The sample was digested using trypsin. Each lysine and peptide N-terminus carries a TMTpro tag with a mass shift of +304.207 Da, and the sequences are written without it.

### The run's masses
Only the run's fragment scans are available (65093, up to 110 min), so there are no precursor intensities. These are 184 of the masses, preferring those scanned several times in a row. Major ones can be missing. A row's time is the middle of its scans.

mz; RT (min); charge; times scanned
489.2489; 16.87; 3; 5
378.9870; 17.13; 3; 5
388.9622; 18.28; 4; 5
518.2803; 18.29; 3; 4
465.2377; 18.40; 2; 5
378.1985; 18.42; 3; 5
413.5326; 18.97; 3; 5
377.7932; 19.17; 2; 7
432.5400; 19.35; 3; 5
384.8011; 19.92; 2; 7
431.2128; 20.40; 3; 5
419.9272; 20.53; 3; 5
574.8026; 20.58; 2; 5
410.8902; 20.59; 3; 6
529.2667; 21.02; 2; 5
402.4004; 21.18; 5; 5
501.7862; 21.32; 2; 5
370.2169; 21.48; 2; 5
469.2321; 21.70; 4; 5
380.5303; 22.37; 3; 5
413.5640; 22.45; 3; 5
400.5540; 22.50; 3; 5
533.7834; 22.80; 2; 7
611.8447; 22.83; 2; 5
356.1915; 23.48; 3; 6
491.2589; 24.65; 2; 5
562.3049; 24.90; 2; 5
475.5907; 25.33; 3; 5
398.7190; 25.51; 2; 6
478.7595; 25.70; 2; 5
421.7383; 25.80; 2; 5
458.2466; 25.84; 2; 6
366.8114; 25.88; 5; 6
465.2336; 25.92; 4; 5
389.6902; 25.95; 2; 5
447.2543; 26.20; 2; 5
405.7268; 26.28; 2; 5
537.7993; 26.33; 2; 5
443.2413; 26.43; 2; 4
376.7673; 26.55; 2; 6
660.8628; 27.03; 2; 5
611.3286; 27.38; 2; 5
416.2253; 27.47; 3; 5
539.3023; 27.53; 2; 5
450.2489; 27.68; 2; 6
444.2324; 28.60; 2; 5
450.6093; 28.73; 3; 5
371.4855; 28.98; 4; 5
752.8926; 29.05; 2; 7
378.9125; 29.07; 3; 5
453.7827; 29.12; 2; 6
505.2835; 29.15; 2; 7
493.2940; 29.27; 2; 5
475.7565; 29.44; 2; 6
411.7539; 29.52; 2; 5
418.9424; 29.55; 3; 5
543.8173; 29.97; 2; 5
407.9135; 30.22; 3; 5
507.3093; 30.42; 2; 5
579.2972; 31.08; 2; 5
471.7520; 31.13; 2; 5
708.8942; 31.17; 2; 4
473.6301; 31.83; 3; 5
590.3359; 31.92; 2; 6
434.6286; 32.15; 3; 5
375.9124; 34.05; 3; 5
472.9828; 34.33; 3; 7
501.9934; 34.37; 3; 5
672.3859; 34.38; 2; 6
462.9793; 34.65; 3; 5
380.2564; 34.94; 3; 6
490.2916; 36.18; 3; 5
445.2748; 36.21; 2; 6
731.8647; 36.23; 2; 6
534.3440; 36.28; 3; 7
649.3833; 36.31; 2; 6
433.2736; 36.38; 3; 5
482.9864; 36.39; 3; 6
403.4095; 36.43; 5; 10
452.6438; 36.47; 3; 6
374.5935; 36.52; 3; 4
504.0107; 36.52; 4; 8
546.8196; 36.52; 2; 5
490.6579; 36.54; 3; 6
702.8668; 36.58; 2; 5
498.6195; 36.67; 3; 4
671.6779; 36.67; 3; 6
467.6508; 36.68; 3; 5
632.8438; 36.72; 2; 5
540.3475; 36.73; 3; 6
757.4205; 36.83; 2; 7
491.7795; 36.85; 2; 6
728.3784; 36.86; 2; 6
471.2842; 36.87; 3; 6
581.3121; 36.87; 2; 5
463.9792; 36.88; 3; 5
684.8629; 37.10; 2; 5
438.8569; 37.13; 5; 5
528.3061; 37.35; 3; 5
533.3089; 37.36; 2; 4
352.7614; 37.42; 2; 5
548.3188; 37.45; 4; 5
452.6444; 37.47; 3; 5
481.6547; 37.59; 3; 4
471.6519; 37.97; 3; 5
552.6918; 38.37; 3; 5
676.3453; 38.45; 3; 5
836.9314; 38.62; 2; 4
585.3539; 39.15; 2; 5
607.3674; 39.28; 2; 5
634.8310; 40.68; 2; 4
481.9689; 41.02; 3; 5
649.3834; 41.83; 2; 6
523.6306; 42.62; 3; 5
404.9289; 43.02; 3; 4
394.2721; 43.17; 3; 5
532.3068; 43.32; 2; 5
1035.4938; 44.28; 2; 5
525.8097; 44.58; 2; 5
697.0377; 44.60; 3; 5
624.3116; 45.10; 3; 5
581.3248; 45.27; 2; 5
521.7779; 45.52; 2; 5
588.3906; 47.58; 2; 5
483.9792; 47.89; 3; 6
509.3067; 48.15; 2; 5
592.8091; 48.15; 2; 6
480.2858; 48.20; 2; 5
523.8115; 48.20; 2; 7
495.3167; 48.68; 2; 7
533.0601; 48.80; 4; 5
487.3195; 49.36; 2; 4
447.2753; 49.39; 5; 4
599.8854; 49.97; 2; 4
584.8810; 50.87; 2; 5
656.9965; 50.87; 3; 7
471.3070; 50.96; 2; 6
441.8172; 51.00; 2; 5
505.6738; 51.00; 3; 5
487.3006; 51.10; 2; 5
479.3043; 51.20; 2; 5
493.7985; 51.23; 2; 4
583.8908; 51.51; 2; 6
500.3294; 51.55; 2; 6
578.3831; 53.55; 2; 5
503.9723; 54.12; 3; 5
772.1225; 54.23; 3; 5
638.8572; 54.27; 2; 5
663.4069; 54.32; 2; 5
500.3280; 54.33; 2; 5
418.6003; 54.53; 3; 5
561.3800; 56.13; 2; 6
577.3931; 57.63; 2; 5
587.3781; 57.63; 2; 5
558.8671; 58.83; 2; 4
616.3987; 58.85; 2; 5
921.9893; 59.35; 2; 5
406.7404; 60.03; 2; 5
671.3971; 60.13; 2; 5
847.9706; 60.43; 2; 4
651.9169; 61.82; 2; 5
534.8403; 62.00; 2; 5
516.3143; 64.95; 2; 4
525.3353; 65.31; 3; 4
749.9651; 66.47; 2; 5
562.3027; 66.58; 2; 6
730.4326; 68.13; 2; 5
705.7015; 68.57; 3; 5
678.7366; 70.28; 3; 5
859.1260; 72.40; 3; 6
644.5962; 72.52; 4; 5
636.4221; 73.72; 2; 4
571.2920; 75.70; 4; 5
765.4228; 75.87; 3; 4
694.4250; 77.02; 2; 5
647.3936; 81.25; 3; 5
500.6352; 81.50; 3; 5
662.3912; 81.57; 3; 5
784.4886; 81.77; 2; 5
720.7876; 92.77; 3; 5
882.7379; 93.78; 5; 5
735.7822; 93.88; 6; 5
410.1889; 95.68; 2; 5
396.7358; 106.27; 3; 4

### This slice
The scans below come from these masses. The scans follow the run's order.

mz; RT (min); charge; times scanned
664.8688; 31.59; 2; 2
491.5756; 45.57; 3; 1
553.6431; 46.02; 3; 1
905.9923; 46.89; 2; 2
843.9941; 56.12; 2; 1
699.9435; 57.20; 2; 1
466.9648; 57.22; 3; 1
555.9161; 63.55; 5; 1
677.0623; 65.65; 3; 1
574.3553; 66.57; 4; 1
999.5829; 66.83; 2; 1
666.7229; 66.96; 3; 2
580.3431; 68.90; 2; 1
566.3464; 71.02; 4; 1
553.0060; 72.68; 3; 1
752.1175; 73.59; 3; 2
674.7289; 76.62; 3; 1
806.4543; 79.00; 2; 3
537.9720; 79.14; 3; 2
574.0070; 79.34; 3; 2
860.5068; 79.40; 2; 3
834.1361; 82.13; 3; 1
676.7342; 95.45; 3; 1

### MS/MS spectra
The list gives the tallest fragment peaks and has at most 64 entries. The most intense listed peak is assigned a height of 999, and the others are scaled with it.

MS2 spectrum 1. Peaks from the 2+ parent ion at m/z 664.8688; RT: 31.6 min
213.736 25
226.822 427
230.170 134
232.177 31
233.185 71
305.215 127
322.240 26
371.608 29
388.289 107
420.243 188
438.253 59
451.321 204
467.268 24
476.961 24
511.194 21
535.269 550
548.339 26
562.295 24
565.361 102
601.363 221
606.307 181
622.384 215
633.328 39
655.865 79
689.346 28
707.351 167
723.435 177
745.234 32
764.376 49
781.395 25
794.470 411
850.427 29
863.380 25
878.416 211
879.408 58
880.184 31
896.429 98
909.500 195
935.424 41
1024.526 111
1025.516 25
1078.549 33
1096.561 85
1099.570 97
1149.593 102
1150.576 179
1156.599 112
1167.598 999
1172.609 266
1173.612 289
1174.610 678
Explained peaks:
cleaved tag 305.215
b1 420.243
y1 451.321
b2 535.269
y2-NH3 548.339
y2 565.361
b3 606.307
y3 622.384
parent-H2O++ 655.865
b4-H2O 689.346
b4 707.351
y4 723.435
b5 764.376
y5 794.470
a6 850.427
b6 878.416
y6 909.500
Possible identities:
1. DDATGNK (prob. 0.99)

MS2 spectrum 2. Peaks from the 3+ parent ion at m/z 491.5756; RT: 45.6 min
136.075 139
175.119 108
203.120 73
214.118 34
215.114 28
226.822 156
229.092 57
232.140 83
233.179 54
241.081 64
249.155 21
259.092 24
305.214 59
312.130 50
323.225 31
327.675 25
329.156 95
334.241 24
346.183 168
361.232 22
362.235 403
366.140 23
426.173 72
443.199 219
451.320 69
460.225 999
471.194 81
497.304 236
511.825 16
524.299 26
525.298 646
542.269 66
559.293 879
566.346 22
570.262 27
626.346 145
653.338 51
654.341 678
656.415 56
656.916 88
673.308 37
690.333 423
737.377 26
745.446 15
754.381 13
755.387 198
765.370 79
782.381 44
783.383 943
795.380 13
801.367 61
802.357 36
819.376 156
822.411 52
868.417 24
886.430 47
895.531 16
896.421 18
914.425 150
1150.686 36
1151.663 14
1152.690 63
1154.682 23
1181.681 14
Explained peaks:
Imm-Y 136.075
y1 175.119
int VN 214.118
y2-NH3 215.114
int NN 229.092
y2 232.140
int EE-H2O 241.081
int EE 259.092
cleaved tag 305.214
y3-NH3 329.156
a1 334.241
y3 346.183
b1 362.235
y4-NH3 443.199
y4 460.225
a2 497.304
b2 525.298
y5-NH3 542.269
y5 559.293
a3 626.346
b3 654.341
y6-NH3 673.308
y6 690.333
a4 755.387
b4-H2O 765.370
b4 783.383
y7-H2O 801.367
y7-NH3 802.357
y7 819.376
a5 886.430
b5-H2O 896.421
b5 914.425
Possible identities:
1. GYEEMVNNGR (prob. 0.99)

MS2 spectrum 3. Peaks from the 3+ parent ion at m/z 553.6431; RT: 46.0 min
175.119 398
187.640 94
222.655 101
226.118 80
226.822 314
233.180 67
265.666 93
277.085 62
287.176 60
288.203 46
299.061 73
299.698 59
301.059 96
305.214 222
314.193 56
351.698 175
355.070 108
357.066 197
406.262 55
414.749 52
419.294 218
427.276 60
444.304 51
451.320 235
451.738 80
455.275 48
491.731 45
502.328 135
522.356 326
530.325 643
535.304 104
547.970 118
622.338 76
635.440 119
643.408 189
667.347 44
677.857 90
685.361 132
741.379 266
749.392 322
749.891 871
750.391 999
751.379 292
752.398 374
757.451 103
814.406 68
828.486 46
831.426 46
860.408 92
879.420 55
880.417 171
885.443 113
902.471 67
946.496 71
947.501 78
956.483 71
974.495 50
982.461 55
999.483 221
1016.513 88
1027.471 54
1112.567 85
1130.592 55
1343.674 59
Explained peaks:
y1 175.119
y3++ 222.655
y4++ 287.176
cleaved tag 305.214
y2-NH3 314.193
y5++ 351.698
y3-NH3 427.276
y3 444.304
y7++ 451.738
a2 502.328
b2 530.325
parent-NH3+++ 547.970
b3 643.408
y5-NH3 685.361
b4 757.451
y6-NH3 814.406
b5 828.486
y6 831.426
y7-NH3 885.443
y7 902.471
y8-NH3 999.483
y8 1016.513
y9-NH3 1112.567
Possible identities:
1. PQINAEEEIRR (prob. 0.99)

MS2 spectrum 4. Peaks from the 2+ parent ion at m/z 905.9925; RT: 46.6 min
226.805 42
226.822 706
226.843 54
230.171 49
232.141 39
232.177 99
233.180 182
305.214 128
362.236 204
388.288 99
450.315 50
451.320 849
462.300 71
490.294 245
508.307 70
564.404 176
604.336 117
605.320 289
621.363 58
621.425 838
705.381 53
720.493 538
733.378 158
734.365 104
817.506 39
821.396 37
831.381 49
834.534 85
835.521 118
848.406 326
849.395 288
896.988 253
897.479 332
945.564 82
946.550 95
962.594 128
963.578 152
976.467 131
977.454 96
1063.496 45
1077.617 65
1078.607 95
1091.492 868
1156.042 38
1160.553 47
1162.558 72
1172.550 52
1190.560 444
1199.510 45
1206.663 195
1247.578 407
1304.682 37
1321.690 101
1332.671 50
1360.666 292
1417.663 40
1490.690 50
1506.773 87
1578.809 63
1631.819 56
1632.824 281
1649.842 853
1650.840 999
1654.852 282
Explained peaks:
cleaved tag 305.214
b1 362.236
y1 451.320
a2 462.300
b2 490.294
y2 564.404
b3 604.336
y3 621.425
a4 705.381
y4 720.493
b4 733.378
b5-NH3 831.381
y5 835.521
b5 848.406
parent-H2O++ 896.988
parent-NH3++ 897.479
y6-NH3 946.550
y6 963.578
b6 976.467
a7 1063.496
y7 1078.607
b7 1091.492
a8 1162.558
b8-H2O 1172.550
b8 1190.560
b9 1247.578
y9 1321.690
a10 1332.671
b10 1360.666
Possible identities:
1. GQNEDQN(deam)VGIK (prob. 0.75)
2. GQN(deam)EDQNVGIK (prob. 0.15)
3. GQNEDQ(deam)NVGIK (prob. 0.05)

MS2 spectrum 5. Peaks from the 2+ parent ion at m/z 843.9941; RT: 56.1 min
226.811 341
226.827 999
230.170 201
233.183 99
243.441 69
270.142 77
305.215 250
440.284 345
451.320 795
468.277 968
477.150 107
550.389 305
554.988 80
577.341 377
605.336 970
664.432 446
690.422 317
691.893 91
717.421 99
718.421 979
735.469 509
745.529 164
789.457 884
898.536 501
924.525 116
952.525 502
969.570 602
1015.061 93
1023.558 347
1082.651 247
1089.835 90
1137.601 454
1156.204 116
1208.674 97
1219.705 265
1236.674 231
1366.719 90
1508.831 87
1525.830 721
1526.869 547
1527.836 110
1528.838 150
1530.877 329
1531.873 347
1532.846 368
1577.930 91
Explained peaks:
cleaved tag 305.215
a1 440.284
y1 451.320
b1 468.277
y2 550.389
a2 577.341
b2 605.336
y3 664.432
a3 690.422
b3 718.421
y4 735.469
b4 789.457
y5 898.536
a5 924.525
b5 952.525
y6 969.570
b6 1023.558
y7 1082.651
b7 1137.601
a8 1208.674
y8 1219.705
b8 1236.674
Possible identities:
1. YHLAYANVK (prob. 0.99)

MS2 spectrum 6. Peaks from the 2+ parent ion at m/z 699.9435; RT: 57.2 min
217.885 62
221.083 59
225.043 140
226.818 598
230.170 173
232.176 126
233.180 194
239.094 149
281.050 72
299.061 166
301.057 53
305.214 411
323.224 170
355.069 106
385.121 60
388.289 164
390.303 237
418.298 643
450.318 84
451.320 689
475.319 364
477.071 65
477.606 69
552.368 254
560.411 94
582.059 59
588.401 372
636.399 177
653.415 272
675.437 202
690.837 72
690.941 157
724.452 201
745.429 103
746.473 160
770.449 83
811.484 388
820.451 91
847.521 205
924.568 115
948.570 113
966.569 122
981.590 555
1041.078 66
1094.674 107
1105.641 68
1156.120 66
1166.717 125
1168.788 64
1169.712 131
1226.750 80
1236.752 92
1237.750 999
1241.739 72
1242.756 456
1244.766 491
Explained peaks:
cleaved tag 305.214
a1 390.303
b1 418.298
y1 451.320
b2 475.319
y2 552.368
a3 560.411
b3 588.401
y3 653.415
b4 675.437
parent-H2O++ 690.941
y4 724.452
b5 746.473
y5 811.484
b6 847.521
y6 924.568
b7 948.570
y7 981.590
Possible identities:
1. IGISATTK (prob. 0.99)

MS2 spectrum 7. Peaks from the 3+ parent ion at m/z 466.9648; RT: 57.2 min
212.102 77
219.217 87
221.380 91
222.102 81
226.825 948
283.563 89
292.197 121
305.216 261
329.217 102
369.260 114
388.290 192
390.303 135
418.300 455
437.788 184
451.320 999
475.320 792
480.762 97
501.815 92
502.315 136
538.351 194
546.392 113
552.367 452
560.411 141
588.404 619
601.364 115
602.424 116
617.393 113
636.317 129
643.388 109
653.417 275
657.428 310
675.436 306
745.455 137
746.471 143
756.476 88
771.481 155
The same neutral mass as scan 6, in a different charge state and at about the same time. Recurring here: that scan's b1, b2, b3, b4, b5, y1, y2 and y3.
Explained peaks:
cleaved tag 305.216
a1 390.303
b1 418.300
y1 451.320
b2 475.320
y2 552.367
a3 560.411
b3 588.404
y3 653.417
b4-H2O 657.428
b4 675.436
b5 746.471
Possible identities:
1. IGISATTK (prob. 0.99)

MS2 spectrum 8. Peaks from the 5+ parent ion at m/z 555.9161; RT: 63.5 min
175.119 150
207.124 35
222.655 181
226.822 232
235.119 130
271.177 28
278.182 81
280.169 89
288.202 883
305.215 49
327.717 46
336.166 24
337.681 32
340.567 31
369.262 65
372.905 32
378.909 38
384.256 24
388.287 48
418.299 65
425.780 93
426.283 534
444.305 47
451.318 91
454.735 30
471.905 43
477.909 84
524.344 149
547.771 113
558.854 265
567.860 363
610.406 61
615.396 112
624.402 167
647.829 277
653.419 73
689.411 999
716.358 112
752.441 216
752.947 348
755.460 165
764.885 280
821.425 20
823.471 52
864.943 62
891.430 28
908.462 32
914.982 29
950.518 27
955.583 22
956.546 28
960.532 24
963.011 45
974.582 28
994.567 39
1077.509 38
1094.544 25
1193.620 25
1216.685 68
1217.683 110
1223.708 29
Explained peaks:
y1 175.119
int PH-CO 207.124
y3++ 222.655
int PH 235.119
y4++ 280.169
cleaved tag 305.215
int PHT 336.166
y5++ 337.681
b1++ 369.262
b2++ 426.283
y3 444.305
y7++ 454.735
y11+++ 477.909
b4++ 524.344
y8++ 547.771
b5-H2O++ 558.854
b5++ 567.860
b6-H2O++ 615.396
b6++ 624.402
y10++ 647.829
y11++ 716.358
y12++ 764.885
y13++ 821.425
y14++ 864.943
y7-NH3 891.430
y7 908.462
y16++ 963.011
y8-NH3 1077.509
y8 1094.544
y9 1193.620
Possible identities:
1. KNPVSIPHTVWYADDIRR (prob. 0.99)

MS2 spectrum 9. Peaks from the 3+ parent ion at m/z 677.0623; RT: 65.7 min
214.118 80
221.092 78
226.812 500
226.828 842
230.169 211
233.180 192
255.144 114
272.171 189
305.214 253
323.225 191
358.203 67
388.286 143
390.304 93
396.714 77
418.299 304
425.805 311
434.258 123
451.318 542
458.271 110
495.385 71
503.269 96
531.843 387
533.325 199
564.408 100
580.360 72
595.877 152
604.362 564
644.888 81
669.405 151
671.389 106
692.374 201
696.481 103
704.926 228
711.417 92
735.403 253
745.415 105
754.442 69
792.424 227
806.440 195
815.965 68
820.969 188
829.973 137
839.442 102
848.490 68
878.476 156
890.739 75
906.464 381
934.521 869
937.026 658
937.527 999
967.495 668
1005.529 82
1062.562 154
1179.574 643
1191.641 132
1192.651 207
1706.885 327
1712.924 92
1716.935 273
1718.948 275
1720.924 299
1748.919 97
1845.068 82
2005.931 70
Explained peaks:
y2-NH3 255.144
y2 272.171
cleaved tag 305.214
a1 390.304
b1 418.299
b2++ 425.805
y4 458.271
b4++ 531.843
b5++ 595.877
b6++ 669.405
parent-NH3+++ 671.389
y6 692.374
b7++ 704.926
y11++ 806.440
b9-H2O++ 820.969
b9++ 829.973
y7 839.442
y8 967.495
y10 1179.574
Possible identities:
1. LKPDQFAYSVPR (prob. 0.99)

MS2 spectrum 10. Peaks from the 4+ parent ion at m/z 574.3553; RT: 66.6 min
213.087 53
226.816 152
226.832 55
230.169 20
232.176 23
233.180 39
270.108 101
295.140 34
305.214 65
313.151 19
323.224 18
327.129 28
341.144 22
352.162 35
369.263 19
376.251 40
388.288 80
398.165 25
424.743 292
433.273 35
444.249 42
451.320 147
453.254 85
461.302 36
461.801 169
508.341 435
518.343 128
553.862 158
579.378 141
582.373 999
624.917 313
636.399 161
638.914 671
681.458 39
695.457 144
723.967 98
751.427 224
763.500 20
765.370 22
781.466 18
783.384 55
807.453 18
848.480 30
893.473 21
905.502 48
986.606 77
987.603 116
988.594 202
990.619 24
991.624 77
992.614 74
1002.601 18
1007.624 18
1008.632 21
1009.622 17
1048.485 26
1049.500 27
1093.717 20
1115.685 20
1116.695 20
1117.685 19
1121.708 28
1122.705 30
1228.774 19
Explained peaks:
int PN(deam) 213.087
int GPN(deam) 270.108
cleaved tag 305.214
int GPN(deam)G 327.129
int PN(deam)GA 341.144
b1++ 369.263
int PN(deam)GAG 398.165
y6++ 424.743
y1 451.320
y7++ 453.254
b3++ 461.801
y2 508.341
b4++ 518.343
b5++ 553.862
y3 579.378
b6++ 582.373
y4 636.399
b7++ 638.914
b8++ 695.457
b9++ 723.967
y5 751.427
y6 848.480
y7 905.502
Possible identities:
1. KGQLAGLIGPN(deam)GAGK (prob. 0.99)

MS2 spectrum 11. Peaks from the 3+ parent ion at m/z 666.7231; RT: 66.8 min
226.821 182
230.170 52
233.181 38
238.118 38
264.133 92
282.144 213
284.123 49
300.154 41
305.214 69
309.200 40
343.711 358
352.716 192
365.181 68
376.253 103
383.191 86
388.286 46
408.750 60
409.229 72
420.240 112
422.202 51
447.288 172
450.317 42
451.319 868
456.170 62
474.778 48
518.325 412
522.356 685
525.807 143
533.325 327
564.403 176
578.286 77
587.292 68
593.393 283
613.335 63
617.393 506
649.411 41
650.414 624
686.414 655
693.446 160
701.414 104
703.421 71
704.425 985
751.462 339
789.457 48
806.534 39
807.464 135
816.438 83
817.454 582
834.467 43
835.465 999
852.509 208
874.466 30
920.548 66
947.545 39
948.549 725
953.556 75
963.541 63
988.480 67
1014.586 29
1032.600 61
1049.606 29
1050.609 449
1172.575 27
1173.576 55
Explained peaks:
int PTT-H2O 282.144
int PTT 300.154
cleaved tag 305.214
b1 376.253
b2 447.288
y1 451.319
b3 518.325
y2 522.356
y8++ 525.807
y3 593.393
b4 617.393
y4 650.414
b5-H2O 686.414
b5 704.425
y5 751.462
b6-H2O 817.454
b6 835.465
y6 852.509
a7 920.548
b7 948.549
y7 953.556
y8-H2O 1032.600
y8 1050.609
Possible identities:
1. AAAVSMIPTTTGAAK (prob. 0.99)
Probably mixed in: DIPADGDTTIEIK [z=3] - b2 533.325, y2 564.403, y3 693.446, b4 701.414, y4 806.534, b5 816.438

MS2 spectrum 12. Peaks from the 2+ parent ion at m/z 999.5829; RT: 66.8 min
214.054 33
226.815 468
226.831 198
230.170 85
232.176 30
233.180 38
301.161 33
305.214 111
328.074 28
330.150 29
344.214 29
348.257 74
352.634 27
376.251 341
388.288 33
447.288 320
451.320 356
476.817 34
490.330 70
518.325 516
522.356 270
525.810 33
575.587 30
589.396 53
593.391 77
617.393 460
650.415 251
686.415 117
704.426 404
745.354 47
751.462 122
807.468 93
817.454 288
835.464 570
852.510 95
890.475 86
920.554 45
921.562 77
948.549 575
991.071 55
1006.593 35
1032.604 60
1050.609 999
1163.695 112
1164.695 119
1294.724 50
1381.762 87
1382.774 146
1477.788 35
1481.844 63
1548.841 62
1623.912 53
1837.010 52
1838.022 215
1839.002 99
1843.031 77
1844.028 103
The same neutral mass as scan 11, in a different charge state and at about the same time. Recurring here: that scan's y1, y2, y3, y4, y5, y6, y8 and y8++.
Explained peaks:
cleaved tag 305.214
a1 348.257
b1 376.251
b2 447.288
y1 451.320
a3 490.330
b3 518.325
y2 522.356
y8++ 525.810
a4 589.396
y3 593.391
b4 617.393
y4 650.415
b5-H2O 686.415
b5 704.426
y5 751.462
a6 807.468
b6-H2O 817.454
b6 835.464
y6 852.510
a7 920.554
b7 948.549
parent-NH3++ 991.071
y8-H2O 1032.604
y8 1050.609
y9 1163.695
y9 isotope 1164.695
y10 1294.724
y11 1381.762
Possible identities:
1. AAAVSMIPTTTGAAK (prob. 0.99)

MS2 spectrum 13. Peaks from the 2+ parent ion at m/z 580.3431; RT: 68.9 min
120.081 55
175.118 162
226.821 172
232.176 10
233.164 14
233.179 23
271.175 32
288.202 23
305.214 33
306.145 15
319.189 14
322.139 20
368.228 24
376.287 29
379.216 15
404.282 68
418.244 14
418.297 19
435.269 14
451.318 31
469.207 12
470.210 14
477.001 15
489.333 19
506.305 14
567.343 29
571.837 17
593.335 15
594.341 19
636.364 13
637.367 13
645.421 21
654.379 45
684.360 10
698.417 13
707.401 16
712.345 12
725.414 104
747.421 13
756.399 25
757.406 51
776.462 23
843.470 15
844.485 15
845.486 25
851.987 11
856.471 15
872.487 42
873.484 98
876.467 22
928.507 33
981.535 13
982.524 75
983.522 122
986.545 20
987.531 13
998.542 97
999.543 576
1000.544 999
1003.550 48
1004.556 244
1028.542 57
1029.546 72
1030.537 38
Explained peaks:
Imm-F 120.081
y1 175.118
y2-NH3 271.175
y2 288.202
cleaved tag 305.214
a1 376.287
b1 404.282
y3-NH3 418.244
y3 435.269
y4 506.305
b2 567.343
y5 593.335
b3-H2O 636.364
b3 654.379
b4-H2O 707.401
b4 725.414
y6 756.399
a5 844.485
b5 872.487
Possible identities:
1. VYSAFIR (prob. 0.99)

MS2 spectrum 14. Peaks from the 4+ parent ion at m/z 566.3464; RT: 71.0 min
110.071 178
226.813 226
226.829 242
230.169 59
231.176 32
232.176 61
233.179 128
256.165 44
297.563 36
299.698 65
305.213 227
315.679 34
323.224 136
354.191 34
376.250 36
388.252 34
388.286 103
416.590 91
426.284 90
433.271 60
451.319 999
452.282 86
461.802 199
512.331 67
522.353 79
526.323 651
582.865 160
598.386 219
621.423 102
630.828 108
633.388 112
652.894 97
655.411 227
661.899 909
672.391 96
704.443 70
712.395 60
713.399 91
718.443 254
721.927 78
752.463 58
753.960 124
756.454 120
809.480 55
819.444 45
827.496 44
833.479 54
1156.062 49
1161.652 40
Explained peaks:
y2++ 299.698
cleaved tag 305.213
b2++ 426.284
y1 451.319
b3++ 461.802
b4++ 526.323
b5++ 582.865
y2 598.386
b6++ 633.388
b7-H2O++ 652.894
y3 655.411
b7++ 661.899
b8++ 718.443
b9++ 753.960
y4 756.454
y5-H2O 809.480
y5 827.496
Possible identities:
1. NKAEITGLATGFK (prob. 0.99)

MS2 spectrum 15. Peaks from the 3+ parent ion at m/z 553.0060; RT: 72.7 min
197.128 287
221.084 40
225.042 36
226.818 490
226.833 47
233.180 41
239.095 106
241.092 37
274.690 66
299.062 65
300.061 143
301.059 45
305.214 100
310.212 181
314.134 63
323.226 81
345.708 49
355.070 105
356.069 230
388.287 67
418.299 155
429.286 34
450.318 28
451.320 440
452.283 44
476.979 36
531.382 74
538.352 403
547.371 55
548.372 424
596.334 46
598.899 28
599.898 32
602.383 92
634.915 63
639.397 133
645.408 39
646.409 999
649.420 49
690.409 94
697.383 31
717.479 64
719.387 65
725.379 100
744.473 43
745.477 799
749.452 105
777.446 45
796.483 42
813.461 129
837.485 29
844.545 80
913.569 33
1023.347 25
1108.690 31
Explained peaks:
cleaved tag 305.214
b1 418.299
y1 451.320
b2 531.382
y2 538.352
y3 639.397
b3 646.409
a4 717.479
b4 745.477
y5 813.461
b5 844.545
b6-H2O 913.569
Possible identities:
1. IIDVVSSTSK (prob. 0.99)

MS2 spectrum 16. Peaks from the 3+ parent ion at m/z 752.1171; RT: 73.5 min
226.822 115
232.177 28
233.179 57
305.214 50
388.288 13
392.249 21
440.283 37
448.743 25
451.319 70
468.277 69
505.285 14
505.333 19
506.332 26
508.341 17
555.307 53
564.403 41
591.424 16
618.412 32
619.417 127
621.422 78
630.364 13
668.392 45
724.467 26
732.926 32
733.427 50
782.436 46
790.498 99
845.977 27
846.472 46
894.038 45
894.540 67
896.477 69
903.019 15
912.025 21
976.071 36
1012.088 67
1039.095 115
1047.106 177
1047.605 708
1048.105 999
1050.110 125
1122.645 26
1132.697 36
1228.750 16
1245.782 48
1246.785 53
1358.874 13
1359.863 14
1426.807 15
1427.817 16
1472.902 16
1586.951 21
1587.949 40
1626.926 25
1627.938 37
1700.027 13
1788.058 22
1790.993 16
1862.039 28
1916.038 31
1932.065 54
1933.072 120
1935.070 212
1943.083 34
Explained peaks:
cleaved tag 305.214
a1 440.283
y1 451.319
b1 468.277
b2 555.307
y2 564.403
b3 668.392
b10++ 732.926
b10++ isotope 733.427
b4 782.436
y4 790.498
b12++ 845.977
b12++ isotope 846.472
y13++ 894.038
y13++ isotope 894.540
b5 896.477
b7 1122.645
y7 1132.697
y8-NH3 1228.750
y8 1245.782
y8 isotope 1246.785
y9 1358.874
y10 1472.902
y11 1586.951
y11 isotope 1587.949
y12 1700.027
Possible identities:
1. YSINNIIVSRPEIK (prob. 0.99)

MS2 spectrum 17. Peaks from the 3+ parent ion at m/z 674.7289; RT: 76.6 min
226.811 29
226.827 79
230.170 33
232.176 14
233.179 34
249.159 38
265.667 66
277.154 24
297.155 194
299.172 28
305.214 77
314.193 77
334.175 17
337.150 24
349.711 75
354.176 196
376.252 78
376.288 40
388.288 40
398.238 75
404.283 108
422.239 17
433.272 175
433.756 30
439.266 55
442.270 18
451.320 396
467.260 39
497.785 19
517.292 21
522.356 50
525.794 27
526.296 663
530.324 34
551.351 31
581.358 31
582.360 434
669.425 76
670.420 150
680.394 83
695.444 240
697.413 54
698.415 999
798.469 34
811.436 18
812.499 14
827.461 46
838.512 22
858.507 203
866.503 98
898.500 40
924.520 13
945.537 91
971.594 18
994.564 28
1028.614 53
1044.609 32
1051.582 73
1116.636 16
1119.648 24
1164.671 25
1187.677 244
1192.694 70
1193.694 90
Explained peaks:
int LY-CO 249.159
int LY 277.154
int PAQ 297.155
int QGL 299.172
cleaved tag 305.214
int GLY 334.175
int PAQG 354.176
b1 376.252
b2 433.272
y1 451.320
int PAQGL 467.260
b3 530.324
y2 582.360
a5 670.420
y3 695.444
b5 698.415
a7 838.512
y4 858.507
b7 866.503
y5 971.594
b8 994.564
y6 1028.614
b9 1051.582
b10 1164.671
Possible identities:
1. AGPPAPAQGLYLMK (prob. 0.99)

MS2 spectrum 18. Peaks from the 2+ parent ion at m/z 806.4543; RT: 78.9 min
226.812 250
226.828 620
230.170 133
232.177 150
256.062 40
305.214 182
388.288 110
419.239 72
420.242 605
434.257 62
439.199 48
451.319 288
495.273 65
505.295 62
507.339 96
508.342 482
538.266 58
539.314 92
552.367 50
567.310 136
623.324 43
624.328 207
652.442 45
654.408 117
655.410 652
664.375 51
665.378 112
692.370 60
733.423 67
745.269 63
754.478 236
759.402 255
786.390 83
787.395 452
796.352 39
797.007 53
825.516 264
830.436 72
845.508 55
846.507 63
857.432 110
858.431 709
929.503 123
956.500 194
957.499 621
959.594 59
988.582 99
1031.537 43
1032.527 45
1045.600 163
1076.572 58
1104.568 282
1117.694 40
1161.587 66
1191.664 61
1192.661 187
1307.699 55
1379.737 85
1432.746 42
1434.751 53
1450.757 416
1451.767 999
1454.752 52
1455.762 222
Explained peaks:
cleaved tag 305.214
b1 420.242
int FGYA 439.199
y1 451.319
y2 508.342
a2 539.314
b2 567.310
b3 624.328
y3 655.410
y4 754.478
a4 759.402
b4 787.395
y5 825.516
a5 830.436
b5 858.431
a6 929.503
b6 957.499
y6 988.582
y7 1045.600
a7 1076.572
b7 1104.568
b8 1161.587
y8 1192.661
Possible identities:
1. DFGYAVFGK (prob. 0.99)

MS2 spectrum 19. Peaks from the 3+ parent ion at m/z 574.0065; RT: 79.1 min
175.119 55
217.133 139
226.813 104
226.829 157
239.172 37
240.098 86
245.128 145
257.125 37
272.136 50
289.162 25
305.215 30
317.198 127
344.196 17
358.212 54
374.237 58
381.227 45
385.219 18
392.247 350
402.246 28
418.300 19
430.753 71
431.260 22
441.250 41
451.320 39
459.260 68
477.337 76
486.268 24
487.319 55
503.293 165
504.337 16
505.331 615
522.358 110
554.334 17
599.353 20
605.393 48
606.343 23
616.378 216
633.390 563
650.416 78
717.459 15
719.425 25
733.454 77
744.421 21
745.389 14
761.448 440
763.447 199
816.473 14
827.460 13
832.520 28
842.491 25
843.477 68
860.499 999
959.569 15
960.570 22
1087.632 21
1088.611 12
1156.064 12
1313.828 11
Explained peaks:
y1 175.119
int PF-CO 217.133
int PF 245.128
int QQ 257.125
y2-NH3 272.136
y2 289.162
cleaved tag 305.215
int VPF 344.196
int PFI 358.212
y3-NH3 385.219
b1 392.247
y3 402.246
y7++ 430.753
int PFIT 459.260
a2 477.337
y4-NH3 486.268
b2-H2O 487.319
y4 503.293
b2 505.331
y5-NH3 599.353
a3 605.393
y5 616.378
b3 633.390
a4 733.454
b4-NH3 744.421
b4 761.448
y6 763.447
y7 860.499
y8 959.569
y9 1087.632
Possible identities:
1. SIQQVPFITLNR (prob. 0.99)

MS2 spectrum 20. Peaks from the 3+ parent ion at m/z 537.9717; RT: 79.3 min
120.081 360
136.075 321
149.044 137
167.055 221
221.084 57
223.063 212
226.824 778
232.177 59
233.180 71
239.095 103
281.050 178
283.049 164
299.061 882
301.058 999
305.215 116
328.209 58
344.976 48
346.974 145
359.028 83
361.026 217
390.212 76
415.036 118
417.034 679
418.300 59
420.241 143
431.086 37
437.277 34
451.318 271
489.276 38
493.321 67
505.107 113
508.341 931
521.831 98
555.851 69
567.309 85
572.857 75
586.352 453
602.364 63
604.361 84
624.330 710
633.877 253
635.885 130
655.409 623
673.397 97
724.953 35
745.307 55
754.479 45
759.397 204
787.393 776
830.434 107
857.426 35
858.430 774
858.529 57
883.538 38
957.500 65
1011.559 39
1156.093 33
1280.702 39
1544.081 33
Same neutral mass as scan 18, in a different charge state and at about the same time. Recurring here: scan 18's b3, b4, b5, b6, y1, y2, y3 and y4.
Explained peaks:
Imm-F 120.081
Imm-Y 136.075
cleaved tag 305.215
y3++ 328.209
b1 420.241
y1 451.318
y2 508.341
b2 567.309
b3 624.330
y3 655.409
y4 754.479
a4 759.397
b4 787.393
a5 830.434
b5 858.430
b6 957.500
Possible identities:
1. DFGYAVFGK (prob. 0.99)

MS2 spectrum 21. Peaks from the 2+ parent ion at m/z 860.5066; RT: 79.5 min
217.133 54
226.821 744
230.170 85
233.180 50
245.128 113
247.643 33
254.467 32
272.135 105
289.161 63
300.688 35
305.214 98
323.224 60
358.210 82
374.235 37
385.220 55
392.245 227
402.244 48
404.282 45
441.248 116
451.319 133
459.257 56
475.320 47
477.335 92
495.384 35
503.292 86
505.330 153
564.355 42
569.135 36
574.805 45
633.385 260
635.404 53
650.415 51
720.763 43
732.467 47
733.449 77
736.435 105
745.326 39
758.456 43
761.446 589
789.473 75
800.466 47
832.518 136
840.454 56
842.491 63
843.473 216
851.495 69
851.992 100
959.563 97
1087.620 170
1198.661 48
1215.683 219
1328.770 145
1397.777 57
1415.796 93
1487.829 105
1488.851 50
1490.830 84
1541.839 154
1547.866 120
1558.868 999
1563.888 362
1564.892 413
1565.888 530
Same neutral mass as scan 19, at another charge and at about the same time. The peaks in common include scan 19's b2, b3, b4, y2, y3, y4, y8 and y9.
Explained peaks:
y2-NH3 272.135
y2 289.161
cleaved tag 305.214
int PFI 358.210
y3-NH3 385.220
b1 392.245
y3 402.244
int PFIT 459.257
a2 477.335
y4 503.292
b2 505.330
b3 633.385
a4 733.449
b4 761.446
parent-H2O++ 851.495
parent-NH3++ 851.992
y8 959.563
y9 1087.620
y10-NH3 1198.661
y10 1215.683
y11 1328.770
Possible identities:
1. SIQQVPFITLNR (prob. 0.99)

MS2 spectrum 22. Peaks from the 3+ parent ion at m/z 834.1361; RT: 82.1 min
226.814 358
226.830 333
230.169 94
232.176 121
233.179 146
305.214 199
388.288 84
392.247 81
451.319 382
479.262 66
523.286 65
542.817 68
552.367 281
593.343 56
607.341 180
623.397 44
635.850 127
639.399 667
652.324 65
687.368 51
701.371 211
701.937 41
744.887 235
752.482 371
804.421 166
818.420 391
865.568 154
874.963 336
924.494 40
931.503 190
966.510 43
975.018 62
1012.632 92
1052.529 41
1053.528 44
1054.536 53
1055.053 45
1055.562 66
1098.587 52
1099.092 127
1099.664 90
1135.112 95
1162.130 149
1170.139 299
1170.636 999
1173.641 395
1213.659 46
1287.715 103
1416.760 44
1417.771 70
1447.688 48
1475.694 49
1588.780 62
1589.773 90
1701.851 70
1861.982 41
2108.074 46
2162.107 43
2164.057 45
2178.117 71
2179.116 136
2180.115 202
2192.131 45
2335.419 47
Explained peaks:
cleaved tag 305.214
b1 392.247
y1 451.319
b2 523.286
b4++ 542.817
y2 552.367
b5++ 607.341
b6++ 635.850
y3 639.399
b3 652.324
b7++ 701.371
b8++ 744.887
y4 752.482
b9++ 818.420
y5 865.568
b10++ 874.963
b11++ 931.503
b12-NH3++ 966.510
b12++ 975.018
y6 1012.632
y7 1099.664
b5 1213.659
y9 1287.715
y10 1416.760
y10 isotope 1417.771
b11 1861.982
Possible identities:
1. SMEKEGMSFLLSTK (prob. 0.99)

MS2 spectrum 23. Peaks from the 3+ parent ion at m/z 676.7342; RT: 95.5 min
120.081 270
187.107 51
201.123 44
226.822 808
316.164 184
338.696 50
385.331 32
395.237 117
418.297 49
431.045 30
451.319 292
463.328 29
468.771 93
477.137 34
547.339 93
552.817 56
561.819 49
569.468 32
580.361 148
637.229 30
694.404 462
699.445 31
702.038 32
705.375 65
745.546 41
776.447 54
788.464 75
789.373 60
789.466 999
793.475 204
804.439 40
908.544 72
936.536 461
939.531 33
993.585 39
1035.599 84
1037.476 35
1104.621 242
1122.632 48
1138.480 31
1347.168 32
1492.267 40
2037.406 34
Explained peaks:
Imm-F 120.081
int VS 187.107
int SL 201.123
b1 418.297
y1 451.319
b2 547.339
y2 580.361
y3 694.404
y4-NH3 776.447
b4 789.466
y4 793.475
a5 908.544
b5 936.536
y6 993.585
b6 1035.599
b7-H2O 1104.621
b7 1122.632
Possible identities:
1. LEELFVSLVNEK (prob. 0.99)

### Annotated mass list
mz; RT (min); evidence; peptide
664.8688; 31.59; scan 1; DDATGNK
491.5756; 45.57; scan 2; GYEEMVNNGR
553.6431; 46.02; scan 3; PQINAEEEIRR
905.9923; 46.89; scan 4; GQNEDQN(deam)VGIK (site uncertain)
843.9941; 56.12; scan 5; YHLAYANVK
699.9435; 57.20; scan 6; IGISATTK
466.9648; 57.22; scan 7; IGISATTK
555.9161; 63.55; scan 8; KNPVSIPHTVWYADDIRR
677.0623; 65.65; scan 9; LKPDQFAYSVPR
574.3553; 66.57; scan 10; KGQLAGLIGPN(deam)GAGK
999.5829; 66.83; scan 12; AAAVSMIPTTTGAAK
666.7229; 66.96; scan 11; AAAVSMIPTTTGAAK
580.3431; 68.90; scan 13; VYSAFIR
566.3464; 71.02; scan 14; NKAEITGLATGFK
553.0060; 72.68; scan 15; IIDVVSSTSK
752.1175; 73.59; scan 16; YSINNIIVSRPEIK
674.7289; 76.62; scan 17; AGPPAPAQGLYLMK
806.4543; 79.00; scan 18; DFGYAVFGK
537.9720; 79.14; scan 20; DFGYAVFGK
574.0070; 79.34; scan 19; SIQQVPFITLNR
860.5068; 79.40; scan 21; SIQQVPFITLNR
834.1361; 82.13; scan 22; SMEKEGMSFLLSTK
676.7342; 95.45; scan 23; LEELFVSLVNEK